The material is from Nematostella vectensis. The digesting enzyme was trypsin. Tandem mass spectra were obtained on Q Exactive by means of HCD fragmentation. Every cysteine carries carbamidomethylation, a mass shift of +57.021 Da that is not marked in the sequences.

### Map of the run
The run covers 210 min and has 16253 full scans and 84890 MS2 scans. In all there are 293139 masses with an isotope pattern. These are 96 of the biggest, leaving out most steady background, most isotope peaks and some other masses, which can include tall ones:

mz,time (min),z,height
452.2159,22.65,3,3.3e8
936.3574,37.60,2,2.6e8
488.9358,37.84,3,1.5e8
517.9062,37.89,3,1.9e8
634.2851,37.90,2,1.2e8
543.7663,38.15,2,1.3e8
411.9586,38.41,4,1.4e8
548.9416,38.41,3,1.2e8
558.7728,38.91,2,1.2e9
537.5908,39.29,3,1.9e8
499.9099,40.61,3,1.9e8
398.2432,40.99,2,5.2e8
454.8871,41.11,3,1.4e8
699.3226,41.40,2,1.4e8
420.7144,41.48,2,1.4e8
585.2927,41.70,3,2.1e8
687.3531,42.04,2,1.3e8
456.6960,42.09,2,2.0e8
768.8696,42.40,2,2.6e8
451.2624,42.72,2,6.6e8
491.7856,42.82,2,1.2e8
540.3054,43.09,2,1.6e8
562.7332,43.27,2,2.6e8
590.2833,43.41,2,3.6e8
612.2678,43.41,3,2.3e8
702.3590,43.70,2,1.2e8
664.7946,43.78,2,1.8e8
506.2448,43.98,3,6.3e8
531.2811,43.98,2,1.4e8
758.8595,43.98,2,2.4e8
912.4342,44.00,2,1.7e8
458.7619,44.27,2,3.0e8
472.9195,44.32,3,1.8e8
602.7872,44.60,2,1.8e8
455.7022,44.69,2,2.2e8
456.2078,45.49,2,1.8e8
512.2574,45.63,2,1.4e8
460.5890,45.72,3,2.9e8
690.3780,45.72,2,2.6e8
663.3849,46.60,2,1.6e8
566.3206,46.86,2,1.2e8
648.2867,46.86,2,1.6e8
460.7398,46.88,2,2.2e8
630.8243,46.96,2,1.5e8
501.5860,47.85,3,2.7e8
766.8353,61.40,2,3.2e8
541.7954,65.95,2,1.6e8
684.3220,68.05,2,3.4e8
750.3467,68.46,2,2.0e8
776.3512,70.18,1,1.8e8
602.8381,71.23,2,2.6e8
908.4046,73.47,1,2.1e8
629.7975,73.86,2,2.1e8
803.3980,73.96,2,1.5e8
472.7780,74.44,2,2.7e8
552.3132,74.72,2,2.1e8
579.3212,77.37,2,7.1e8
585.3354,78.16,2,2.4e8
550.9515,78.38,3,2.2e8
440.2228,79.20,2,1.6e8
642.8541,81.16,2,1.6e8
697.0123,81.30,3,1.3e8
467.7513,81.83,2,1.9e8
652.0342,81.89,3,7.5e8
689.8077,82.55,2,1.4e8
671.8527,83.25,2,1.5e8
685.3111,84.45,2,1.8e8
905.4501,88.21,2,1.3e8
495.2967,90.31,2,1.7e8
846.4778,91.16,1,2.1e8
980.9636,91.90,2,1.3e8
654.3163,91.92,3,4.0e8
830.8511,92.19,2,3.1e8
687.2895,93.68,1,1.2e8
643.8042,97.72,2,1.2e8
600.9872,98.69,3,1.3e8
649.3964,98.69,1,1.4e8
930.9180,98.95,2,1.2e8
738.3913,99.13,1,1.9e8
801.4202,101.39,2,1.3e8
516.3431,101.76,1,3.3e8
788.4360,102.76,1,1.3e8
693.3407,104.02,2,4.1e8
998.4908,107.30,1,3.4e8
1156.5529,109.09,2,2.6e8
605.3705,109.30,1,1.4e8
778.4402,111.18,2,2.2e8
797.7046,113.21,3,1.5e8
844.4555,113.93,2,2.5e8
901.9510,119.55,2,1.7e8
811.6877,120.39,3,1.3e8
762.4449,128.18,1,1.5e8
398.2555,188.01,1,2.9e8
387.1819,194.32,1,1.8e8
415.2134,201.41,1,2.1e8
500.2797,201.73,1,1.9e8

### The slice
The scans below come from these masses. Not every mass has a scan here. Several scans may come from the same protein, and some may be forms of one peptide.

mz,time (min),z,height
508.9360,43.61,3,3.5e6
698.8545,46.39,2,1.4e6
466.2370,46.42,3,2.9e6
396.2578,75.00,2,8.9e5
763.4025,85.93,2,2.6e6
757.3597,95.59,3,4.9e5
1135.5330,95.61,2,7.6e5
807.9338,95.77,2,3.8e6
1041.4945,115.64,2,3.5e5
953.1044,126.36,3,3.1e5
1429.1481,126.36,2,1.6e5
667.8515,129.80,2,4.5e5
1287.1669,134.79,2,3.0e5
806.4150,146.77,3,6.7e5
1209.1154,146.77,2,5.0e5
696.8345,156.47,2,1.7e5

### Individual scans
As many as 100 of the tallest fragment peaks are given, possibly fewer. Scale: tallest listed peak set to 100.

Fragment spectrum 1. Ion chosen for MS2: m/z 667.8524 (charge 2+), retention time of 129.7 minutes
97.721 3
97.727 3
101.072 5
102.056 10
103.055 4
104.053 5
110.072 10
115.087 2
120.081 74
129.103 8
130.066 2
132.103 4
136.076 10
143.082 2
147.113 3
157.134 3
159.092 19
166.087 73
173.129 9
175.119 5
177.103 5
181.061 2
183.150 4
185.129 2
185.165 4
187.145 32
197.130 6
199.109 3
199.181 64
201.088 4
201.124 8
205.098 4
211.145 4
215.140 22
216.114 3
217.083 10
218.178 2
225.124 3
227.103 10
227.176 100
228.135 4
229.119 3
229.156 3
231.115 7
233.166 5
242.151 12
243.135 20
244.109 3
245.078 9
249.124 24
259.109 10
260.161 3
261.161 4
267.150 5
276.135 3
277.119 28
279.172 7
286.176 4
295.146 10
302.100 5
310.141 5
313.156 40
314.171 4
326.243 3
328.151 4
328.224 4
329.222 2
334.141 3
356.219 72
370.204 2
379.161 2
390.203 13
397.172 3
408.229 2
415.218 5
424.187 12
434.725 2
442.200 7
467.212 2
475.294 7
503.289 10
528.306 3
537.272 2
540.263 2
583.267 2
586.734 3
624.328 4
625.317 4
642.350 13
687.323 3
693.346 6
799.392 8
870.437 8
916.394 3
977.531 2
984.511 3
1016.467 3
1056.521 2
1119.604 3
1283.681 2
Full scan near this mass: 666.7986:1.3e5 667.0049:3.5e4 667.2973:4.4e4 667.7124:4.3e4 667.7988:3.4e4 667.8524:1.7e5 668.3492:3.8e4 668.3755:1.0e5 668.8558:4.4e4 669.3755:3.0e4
Ions assigned: {"y1": 166.087, "y2": 279.172, "y6": 693.346, "b2": 215.140, "b3": 286.176, "b4": 415.218, "b5": 528.306, "b6": 642.350, "b10": 1056.521, "y2-H2O": 261.161, "b2-H2O": 197.130, "b6-H2O": 624.328, "b6-NH3": 625.317, "a2": 187.145, "PET-H2O internal": 310.141, "LAE internal": 314.171, "PET internal": 328.151, "Imm-E": 102.056, "Imm-F": 120.081}
Proposed sequence: TLAELNPETSLF (almost certain, 99%)

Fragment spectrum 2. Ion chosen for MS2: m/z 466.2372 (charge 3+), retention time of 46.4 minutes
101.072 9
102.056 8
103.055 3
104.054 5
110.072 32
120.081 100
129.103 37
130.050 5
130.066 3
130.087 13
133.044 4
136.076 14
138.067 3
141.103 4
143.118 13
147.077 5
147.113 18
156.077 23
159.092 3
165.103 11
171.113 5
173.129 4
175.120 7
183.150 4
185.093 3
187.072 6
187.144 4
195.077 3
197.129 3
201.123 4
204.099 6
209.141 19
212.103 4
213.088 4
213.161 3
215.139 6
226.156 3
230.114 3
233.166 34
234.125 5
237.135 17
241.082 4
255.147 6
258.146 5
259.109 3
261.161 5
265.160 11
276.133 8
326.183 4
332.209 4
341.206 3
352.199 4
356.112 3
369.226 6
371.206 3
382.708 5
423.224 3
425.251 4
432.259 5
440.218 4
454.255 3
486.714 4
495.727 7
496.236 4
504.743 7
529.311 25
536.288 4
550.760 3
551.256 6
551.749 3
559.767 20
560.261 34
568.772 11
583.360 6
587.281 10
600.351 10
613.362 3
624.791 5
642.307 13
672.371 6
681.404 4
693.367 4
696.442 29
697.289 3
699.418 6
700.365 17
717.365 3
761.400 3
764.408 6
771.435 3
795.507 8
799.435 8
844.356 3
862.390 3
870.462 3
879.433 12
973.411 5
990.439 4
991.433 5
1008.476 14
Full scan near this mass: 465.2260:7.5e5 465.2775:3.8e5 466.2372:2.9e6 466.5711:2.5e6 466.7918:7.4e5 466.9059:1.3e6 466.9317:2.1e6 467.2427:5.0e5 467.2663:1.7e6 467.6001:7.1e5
Ions assigned: {"y1": 147.113, "y3": 423.224, "y5": 693.367, "y6": 764.408, "y6^2": 382.708, "y7": 879.433, "y7^2": 440.218, "y8": 1008.476, "y8^2": 504.743, "y9^2": 568.772, "y10^2": 642.307, "b2": 261.161, "y1-H2O": 129.103, "y1-NH3": 130.087, "y2-H2O": 258.146, "y2-NH3^2": 130.066, "y9-H2O^2": 559.767, "y9-NH3^2": 560.261, "b3-H2O": 371.206, "a2": 233.166, "Imm-Q": 101.072, "Imm-E": 102.056, "Imm-F": 120.081}
Proposed sequence: LFQEDANRFEK (almost certain, 99%)
Further peaks fit a co-eluting peptide: HVLTIPPR [z=2] - y1 175.120, b2 237.135, y3 369.226, y5 583.360, y6 696.442, y7 795.507

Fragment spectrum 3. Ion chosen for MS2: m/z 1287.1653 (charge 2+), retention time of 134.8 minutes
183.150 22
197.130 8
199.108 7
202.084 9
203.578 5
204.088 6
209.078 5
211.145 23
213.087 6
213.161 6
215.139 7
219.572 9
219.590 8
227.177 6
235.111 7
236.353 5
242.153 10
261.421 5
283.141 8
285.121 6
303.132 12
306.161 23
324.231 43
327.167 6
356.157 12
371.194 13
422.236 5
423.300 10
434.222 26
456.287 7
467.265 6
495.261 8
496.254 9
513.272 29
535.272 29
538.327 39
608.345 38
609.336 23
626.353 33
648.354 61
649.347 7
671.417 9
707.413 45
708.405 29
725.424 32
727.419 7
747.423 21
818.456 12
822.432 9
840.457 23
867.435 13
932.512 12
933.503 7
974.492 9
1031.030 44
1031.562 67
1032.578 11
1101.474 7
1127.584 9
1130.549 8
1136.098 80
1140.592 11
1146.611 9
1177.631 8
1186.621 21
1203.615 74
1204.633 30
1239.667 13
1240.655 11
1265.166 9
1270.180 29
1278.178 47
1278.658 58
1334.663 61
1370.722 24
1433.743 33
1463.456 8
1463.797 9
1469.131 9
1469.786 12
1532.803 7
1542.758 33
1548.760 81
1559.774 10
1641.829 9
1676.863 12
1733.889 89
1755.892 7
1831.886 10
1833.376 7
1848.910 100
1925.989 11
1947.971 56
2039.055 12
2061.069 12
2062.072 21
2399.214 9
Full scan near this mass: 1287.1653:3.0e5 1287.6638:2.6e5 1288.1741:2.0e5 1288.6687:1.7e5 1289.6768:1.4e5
Ions assigned: {"y2": 306.161, "y3": 434.222, "y4": 535.272, "y5": 648.354, "y6": 747.423, "y7": 818.456, "y8": 932.512, "y9": 1031.562, "y10": 1146.611, "y11": 1203.615, "y12": 1334.663, "y13": 1433.743, "y14": 1548.760, "y15": 1676.863, "y16": 1733.889, "y16^2": 867.435, "y17": 1848.910, "y18": 1947.971, "y18^2": 974.492, "y19": 2061.069, "y19^2": 1031.030, "y21^2": 1136.098, "y22^2": 1186.621, "b2": 202.084, "b3": 303.132, "b5": 513.272, "b6": 626.353, "b7": 725.424, "b8": 840.457, "b11": 1140.592, "b12": 1239.667, "b13": 1370.722, "b15": 1542.758, "b16": 1641.829, "b17": 1755.892, "b19": 1925.989, "b20": 2039.055, "b23": 2399.214, "y17-NH3": 1831.886, "y21-NH3^2": 1127.584, "y22-H2O^2": 1177.631, "b3-H2O": 285.121, "b5-H2O": 495.261, "b5-NH3": 496.254, "b6-H2O": 608.345, "b6-NH3": 609.336, "b7-H2O": 707.413, "b7-NH3": 708.405, "b8-H2O": 822.432, "precursor-H2O^2": 1278.178, "precursor-NH3^2": 1278.658, "PI-CO internal": 183.150, "LT-H2O internal": 197.130, "TP internal": 199.108, "PI internal": 211.145, "LV internal": 213.161, "LT internal": 215.139, "IL internal": 227.177, "PIL internal": 324.231, "PILV internal": 423.300, "PILVD internal": 538.327, "y19+i": 2062.072}
Proposed sequence: SNTPILVDGKDVMGDVNAVLTQMR (almost certain, 99%)

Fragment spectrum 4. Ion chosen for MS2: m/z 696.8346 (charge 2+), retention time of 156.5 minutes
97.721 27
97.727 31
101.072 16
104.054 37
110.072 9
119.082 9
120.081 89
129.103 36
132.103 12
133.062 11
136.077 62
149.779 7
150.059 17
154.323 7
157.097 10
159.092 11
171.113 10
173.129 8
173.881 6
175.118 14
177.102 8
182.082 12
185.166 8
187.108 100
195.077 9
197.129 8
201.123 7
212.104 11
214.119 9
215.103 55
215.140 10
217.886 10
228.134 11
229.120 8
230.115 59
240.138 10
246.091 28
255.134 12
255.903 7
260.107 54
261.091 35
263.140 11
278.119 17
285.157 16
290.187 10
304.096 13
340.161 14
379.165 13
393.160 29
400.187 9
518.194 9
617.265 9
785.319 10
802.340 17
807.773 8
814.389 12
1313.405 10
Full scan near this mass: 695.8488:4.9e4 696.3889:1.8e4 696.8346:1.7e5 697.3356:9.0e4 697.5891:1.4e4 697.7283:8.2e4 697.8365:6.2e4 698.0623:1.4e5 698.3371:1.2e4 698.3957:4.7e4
Ions assigned: {"y1": 150.059, "y2": 278.119, "y3": 379.165, "b2": 215.103, "b5": 518.194, "b6": 617.265, "b8": 802.340, "y2-H2O": 260.107, "y2-NH3": 261.091, "b8-NH3": 785.319, "a2": 187.108, "VNA internal": 285.157, "MGD internal": 304.096, "Imm-Q": 101.072, "Imm-M": 104.054}
Proposed sequence: DVMGDVNAVLTQM (almost certain, 99%)

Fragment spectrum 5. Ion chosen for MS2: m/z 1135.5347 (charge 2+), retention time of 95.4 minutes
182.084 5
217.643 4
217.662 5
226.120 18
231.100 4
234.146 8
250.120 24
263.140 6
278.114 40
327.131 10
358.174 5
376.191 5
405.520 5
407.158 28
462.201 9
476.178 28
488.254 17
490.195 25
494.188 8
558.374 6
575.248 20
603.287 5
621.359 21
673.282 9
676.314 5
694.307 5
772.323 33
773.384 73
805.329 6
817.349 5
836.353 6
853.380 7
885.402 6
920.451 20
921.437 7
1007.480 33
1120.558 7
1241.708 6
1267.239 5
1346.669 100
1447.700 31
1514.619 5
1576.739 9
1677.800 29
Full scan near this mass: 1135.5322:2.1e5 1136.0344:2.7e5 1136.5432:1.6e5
Ions assigned: {"y2": 234.146, "y7": 773.384, "y8": 920.451, "y9": 1007.480, "y10": 1120.558, "y12": 1346.669, "y13": 1447.700, "y14": 1576.739, "y15": 1677.800, "b2": 278.114, "b3": 407.158, "b4": 494.188, "b6": 694.307, "b4-H2O": 476.178, "b5-H2O": 575.248, "b7-H2O": 805.329, "a2": 250.120, "TE internal": 231.100}
Proposed sequence: NYESVTETPEISFPNAQESK (almost certain, 99%)

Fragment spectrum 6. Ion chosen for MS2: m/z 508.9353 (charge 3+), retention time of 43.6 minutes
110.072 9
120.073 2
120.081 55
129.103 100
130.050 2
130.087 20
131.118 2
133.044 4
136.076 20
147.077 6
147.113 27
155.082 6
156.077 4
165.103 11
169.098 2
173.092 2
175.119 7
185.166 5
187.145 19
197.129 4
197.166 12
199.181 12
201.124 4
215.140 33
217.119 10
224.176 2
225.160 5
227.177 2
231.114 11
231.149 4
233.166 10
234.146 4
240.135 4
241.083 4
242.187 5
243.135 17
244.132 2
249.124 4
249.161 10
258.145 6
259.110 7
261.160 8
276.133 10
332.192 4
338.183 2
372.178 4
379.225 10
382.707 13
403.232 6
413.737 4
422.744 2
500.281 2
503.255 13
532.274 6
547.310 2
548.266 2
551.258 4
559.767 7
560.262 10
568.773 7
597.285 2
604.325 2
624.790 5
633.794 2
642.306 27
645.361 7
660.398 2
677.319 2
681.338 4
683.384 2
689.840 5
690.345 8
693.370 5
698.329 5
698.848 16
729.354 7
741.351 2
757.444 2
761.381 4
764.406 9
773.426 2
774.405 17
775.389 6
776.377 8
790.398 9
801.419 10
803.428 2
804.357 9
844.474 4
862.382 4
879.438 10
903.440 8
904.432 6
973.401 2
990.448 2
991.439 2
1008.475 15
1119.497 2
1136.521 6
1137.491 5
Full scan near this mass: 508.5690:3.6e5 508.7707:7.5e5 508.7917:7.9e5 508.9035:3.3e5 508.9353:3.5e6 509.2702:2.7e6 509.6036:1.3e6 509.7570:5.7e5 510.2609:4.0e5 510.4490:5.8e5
Compared with scan 2, the neutral mass is about 128.09 Da heavier. The peaks in common include that scan's y1, y5, y6, y6^2, y7, y8, y9^2 and y10^2.
Ions assigned: {"y1": 147.113, "y5": 693.370, "y6": 764.406, "y6^2": 382.707, "y7": 879.438, "y8": 1008.475, "y9^2": 568.773, "y10^2": 642.306, "y11^2": 698.848, "b2": 242.187, "b6": 761.381, "b11^2": 689.840, "y1-H2O": 129.103, "y1-NH3": 130.087, "y2-H2O": 258.145, "y5-H2O^2": 338.183, "y9-H2O^2": 559.767, "y9-NH3^2": 560.262, "y10-NH3^2": 633.794, "b2-H2O": 224.176, "b2-NH3": 225.160, "precursor-NH3^3": 503.255, "Imm-F": 120.081, "b11^2+i": 690.345}
Proposed sequence: KLFQEDANRFEK (almost certain, 99%)

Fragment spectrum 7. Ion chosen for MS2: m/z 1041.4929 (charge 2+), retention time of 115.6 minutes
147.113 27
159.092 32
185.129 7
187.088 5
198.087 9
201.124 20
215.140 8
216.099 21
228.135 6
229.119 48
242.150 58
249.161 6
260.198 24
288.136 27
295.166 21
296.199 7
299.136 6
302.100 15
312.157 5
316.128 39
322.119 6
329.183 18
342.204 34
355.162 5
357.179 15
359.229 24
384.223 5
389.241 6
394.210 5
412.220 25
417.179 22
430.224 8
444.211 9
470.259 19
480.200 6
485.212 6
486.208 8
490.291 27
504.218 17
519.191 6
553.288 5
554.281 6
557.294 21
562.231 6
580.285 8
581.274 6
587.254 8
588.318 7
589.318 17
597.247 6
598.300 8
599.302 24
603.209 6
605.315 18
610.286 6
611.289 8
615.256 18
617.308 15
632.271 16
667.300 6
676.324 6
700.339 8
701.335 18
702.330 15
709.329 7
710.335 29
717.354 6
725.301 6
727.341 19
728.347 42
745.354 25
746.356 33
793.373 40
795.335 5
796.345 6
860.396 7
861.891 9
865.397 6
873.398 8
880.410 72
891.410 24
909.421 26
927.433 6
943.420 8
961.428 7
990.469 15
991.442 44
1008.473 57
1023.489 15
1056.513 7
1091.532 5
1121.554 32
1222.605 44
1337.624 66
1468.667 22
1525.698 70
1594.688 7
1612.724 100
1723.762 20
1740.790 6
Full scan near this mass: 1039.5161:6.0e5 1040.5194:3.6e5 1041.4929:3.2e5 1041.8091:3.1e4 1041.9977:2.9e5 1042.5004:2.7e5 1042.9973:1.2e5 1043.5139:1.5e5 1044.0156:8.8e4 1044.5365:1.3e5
Ions assigned: {"y1": 147.113, "y2": 260.198, "y3": 389.241, "y4": 490.291, "y5": 605.315, "y7": 793.373, "y8": 880.410, "y9": 1008.473, "y10": 1121.554, "y11": 1222.605, "y12": 1337.624, "y13": 1468.667, "y14": 1525.698, "y15": 1612.724, "y16": 1740.790, "y17^2": 927.433, "b2": 229.119, "b3": 342.204, "b4": 470.259, "b5": 557.294, "b7": 745.354, "b8": 860.396, "b9": 961.428, "y9-H2O": 990.469, "y9-NH3": 991.442, "y15-H2O": 1594.688, "y16-NH3": 1723.762, "y16-H2O^2": 861.891, "b7-H2O": 727.341, "b9-H2O": 943.420, "b10-H2O": 1056.513, "a2": 201.124, "QS-H2O internal": 198.087, "TI internal": 215.140, "QS internal": 216.099, "IQ internal": 242.150, "IQS internal": 329.183, "DIQ internal": 357.179, "DIQS internal": 444.211}
Proposed sequence: LDIQSGMDTIQSGMDTELK (almost certain, 99%)

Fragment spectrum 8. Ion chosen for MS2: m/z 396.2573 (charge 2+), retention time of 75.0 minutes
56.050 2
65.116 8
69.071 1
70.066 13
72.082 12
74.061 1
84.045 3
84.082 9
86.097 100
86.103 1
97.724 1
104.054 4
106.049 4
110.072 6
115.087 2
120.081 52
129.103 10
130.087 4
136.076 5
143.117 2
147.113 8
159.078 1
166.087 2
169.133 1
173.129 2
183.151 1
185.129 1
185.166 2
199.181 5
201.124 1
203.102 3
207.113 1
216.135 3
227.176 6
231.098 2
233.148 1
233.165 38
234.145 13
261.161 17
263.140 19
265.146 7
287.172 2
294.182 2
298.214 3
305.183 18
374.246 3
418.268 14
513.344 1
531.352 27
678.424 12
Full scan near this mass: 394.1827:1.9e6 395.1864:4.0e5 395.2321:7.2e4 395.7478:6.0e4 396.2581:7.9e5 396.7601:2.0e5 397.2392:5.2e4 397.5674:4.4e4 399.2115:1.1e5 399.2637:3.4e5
Ions assigned: {"y1": 147.113, "y2": 234.145, "y3": 305.183, "y4": 418.268, "y5": 531.352, "y6": 678.424, "b2": 261.161, "b3": 374.246, "y1-H2O": 129.103, "y1-NH3": 130.087, "y2-H2O": 216.135, "y3-H2O": 287.172, "y4-NH3^2": 201.124, "y5-H2O": 513.344, "a2": 233.165, "AS internal": 159.078, "IA internal": 185.129, "II-CO internal": 199.181, "II internal": 227.176, "IIA internal": 298.214, "Imm-K-NH3": 84.082, "Imm-L/I": 86.097, "Imm-F": 120.081}
Proposed sequence: LFIIASK (almost certain, 99%)

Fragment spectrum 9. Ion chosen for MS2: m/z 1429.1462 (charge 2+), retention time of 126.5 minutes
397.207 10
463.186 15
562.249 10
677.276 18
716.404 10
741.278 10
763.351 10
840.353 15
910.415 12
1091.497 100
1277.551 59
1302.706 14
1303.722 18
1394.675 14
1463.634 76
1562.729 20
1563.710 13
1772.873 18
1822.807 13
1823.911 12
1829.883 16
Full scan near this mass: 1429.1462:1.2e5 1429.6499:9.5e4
Ions assigned: {"y10": 1091.497, "y12": 1277.551, "y13": 1463.634, "y14": 1562.729, "y16": 1772.873, "y17": 1829.883, "b4": 463.186, "b5": 562.249, "b6": 677.276, "b7": 840.353, "b13": 1394.675}
Proposed sequence: FGEEVDYSTGPIVWGEPGTNGQHAFY (highly likely, 90%)

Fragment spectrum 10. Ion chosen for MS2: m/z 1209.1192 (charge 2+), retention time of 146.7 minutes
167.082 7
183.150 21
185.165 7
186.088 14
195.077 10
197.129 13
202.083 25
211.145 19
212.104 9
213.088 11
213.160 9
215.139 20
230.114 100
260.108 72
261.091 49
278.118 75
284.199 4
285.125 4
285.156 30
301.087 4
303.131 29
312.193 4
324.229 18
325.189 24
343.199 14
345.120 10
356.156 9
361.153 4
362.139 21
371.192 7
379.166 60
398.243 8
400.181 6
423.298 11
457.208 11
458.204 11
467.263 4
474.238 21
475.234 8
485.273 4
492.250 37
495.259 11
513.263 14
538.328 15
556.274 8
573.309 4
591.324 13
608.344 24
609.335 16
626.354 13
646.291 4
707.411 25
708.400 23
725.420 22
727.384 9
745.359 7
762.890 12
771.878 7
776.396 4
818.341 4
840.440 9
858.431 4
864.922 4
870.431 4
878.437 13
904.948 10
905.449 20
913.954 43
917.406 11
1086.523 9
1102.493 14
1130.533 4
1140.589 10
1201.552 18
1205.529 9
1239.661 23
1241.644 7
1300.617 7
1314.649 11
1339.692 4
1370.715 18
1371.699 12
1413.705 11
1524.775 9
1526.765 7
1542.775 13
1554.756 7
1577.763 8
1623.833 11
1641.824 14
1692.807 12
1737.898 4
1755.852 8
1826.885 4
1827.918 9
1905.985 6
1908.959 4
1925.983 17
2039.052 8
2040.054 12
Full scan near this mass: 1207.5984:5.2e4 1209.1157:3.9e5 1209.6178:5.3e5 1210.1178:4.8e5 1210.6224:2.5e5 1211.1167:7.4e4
Against scan 3, the neutral mass is about 156.09 Da lighter. Recurring here: that scan's b8, b11, b12, b13, b15, b16, b19 and b20. Moved by the same mass: that scan's y5 to 492.250 (y4 here), y6 to 591.324 (y5 here), y16 to 1577.763 (y15 here), y17 to 1692.807 (y16 here).
Ions assigned: {"y2": 278.118, "y3": 379.166, "y4": 492.250, "y5": 591.324, "y7": 776.396, "y15": 1577.763, "y16": 1692.807, "b2": 202.083, "b3": 303.131, "b4": 400.181, "b5": 513.263, "b6": 626.354, "b7": 725.420, "b8": 840.440, "b11": 1140.589, "b12": 1239.661, "b13": 1370.715, "b15": 1542.775, "b15^2": 771.878, "b16": 1641.824, "b17": 1755.852, "b17^2": 878.437, "b18": 1826.885, "b18^2": 913.954, "b19": 1925.983, "b20": 2039.052, "y2-H2O": 260.108, "y2-NH3": 261.091, "y3-H2O": 361.153, "y3-NH3": 362.139, "y4-H2O": 474.238, "y5-H2O": 573.309, "y8-NH3": 858.431, "b3-H2O": 285.125, "b5-H2O": 495.259, "b6-H2O": 608.344, "b6-NH3": 609.335, "b7-H2O": 707.411, "b7-NH3": 708.400, "b16-H2O": 1623.833, "b18-H2O^2": 904.948, "b18-NH3^2": 905.449, "b19-NH3": 1908.959, "a5": 485.273, "PI-CO internal": 183.150, "LV-CO internal": 185.165, "NA internal": 186.088, "LT-H2O internal": 197.129, "PI internal": 211.145, "TQ-H2O internal": 212.104, "LV internal": 213.160, "LT internal": 215.139, "TQ internal": 230.114, "AVL internal": 284.199, "VNA internal": 285.156, "TPI internal": 312.193, "PIL internal": 324.229, "KDV internal": 343.199, "NAVL internal": 398.243, "PILV internal": 423.298, "PILVD internal": 538.328, "b20+i": 2040.054}
Proposed sequence: SNTPILVDGKDVMGDVNAVLTQM (almost certain, 99%)

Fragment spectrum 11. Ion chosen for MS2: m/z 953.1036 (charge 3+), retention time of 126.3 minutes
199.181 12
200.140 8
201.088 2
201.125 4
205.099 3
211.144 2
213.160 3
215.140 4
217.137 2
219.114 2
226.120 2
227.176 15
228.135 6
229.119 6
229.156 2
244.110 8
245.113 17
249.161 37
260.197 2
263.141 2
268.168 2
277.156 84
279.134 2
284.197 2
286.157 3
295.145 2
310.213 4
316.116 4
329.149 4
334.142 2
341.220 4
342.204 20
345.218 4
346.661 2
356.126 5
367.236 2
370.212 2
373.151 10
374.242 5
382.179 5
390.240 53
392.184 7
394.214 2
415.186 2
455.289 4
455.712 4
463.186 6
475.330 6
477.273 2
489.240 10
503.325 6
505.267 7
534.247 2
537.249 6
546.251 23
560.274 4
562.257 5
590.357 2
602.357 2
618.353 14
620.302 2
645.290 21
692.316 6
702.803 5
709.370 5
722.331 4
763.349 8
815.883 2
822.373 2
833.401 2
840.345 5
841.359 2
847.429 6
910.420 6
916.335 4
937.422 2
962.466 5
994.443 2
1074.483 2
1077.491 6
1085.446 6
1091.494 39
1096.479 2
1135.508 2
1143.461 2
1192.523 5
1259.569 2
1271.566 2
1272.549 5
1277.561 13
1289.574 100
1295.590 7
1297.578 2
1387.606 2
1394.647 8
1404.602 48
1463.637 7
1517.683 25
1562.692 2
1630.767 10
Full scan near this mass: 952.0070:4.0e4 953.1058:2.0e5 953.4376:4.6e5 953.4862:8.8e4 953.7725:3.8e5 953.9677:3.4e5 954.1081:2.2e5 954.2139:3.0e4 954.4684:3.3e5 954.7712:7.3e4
Same neutral mass as scan 9, at another charge and at about the same time. Shared peaks include scan 9's b4, b5, b7, b13, y10, y12 and y13.
Ions assigned: {"y2": 329.149, "y4": 537.249, "y6": 722.331, "y8": 937.422, "y9": 994.443, "y10": 1091.494, "y10^2": 546.251, "y12": 1277.561, "y13": 1463.637, "y14": 1562.692, "b2": 205.099, "b3": 334.142, "b4": 463.186, "b5": 562.257, "b7": 840.345, "b10": 1085.446, "b12": 1295.590, "b13": 1394.647, "y3-H2O": 382.179, "y10-NH3": 1074.483}
Proposed sequence: FGEEVDYSTGPIVWGEPGTNGQHAFY (almost certain, 99%)

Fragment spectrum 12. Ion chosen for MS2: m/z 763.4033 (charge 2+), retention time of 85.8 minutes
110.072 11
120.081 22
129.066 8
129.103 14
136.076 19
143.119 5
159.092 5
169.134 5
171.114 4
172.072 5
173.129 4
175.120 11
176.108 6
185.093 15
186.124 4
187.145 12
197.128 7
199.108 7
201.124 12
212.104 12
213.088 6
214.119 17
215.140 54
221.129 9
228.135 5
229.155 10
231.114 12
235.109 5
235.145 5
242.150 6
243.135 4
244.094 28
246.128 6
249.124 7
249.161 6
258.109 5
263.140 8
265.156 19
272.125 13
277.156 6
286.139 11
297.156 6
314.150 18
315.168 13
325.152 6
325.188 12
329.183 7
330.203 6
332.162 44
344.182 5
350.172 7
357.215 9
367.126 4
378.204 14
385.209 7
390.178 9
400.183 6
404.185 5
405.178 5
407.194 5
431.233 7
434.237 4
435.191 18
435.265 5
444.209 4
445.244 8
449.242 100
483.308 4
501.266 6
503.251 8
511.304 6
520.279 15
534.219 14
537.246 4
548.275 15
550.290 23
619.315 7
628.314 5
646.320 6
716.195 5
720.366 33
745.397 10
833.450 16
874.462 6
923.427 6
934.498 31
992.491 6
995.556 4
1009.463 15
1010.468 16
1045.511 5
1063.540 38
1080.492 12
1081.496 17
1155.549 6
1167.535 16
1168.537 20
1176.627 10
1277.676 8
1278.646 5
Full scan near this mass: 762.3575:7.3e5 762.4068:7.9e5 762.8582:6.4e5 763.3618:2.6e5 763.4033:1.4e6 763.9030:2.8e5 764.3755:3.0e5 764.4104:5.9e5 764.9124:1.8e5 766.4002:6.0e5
Ions assigned: {"y1": 175.120, "y4": 434.237, "y6": 619.315, "y7": 720.366, "y8": 833.450, "y9": 934.498, "y10": 1063.540, "y11": 1176.627, "y12": 1277.676, "b2": 249.124, "b3": 350.172, "b2-H2O": 231.114, "b3-H2O": 332.162, "b4-H2O": 445.244, "a2": 221.129, "ITN internal": 329.183, "TIE internal": 344.182, "Imm-F": 120.081}
Proposed sequence: FTTIETITNATSAR (almost certain, 99%)

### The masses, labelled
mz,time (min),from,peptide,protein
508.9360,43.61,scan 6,KLFQEDANRFEK,Glucose-6-phosphate isomerase (A7SGU1)
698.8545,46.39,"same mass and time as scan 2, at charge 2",LFQEDANRFEK,Glucose-6-phosphate isomerase (A7SGU1)
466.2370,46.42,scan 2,LFQEDANRFEK,Glucose-6-phosphate isomerase (A7SGU1)
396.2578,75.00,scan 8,LFIIASK,Glucose-6-phosphate isomerase (A7SGU1)
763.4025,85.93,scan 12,FTTIETITNATSAR,Glucose-6-phosphate isomerase (A7SGU1)
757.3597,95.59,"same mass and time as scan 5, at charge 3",NYESVTETPEISFPNAQESK,Uncharacterized protein (A7RJX0)
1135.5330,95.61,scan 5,NYESVTETPEISFPNAQESK,Uncharacterized protein (A7RJX0)
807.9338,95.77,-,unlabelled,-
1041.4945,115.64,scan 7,LDIQSGMDTIQSGMDTELK,Uncharacterized protein (A7RJX0)
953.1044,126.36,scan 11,FGEEVDYSTGPIVWGEPGTNGQHAFY,Glucose-6-phosphate isomerase (A7SGU1)
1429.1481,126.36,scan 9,FGEEVDYSTGPIVWGEPGTNGQHAFY,Glucose-6-phosphate isomerase (A7SGU1)
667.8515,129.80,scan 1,TLAELNPETSLF,Glucose-6-phosphate isomerase (A7SGU1)
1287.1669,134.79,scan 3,SNTPILVDGKDVMGDVNAVLTQMR,Glucose-6-phosphate isomerase (A7SGU1)
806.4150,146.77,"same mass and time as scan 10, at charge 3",SNTPILVDGKDVMGDVNAVLTQM,Glucose-6-phosphate isomerase (A7SGU1)
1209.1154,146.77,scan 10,SNTPILVDGKDVMGDVNAVLTQM,Glucose-6-phosphate isomerase (A7SGU1)
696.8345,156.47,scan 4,DVMGDVNAVLTQM,Glucose-6-phosphate isomerase (A7SGU1)

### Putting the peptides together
- Scans 1, 2, 3, 4, 6, 8, 9, 10, 11 and 12: 9 peptides of Glucose-6-phosphate isomerase (NEMVEDRAFT_v1g189712, A7SGU1). These scans cover residues 28-39, 107-130, 195-211, 213-226 and 369-394 of its 557 residues.
- Scans 5 and 7: 2 peptides of Uncharacterized protein (NEMVEDRAFT_v1g238827, A7RJX0). These scans cover residues 97-116 and 155-173 of its 235 residues.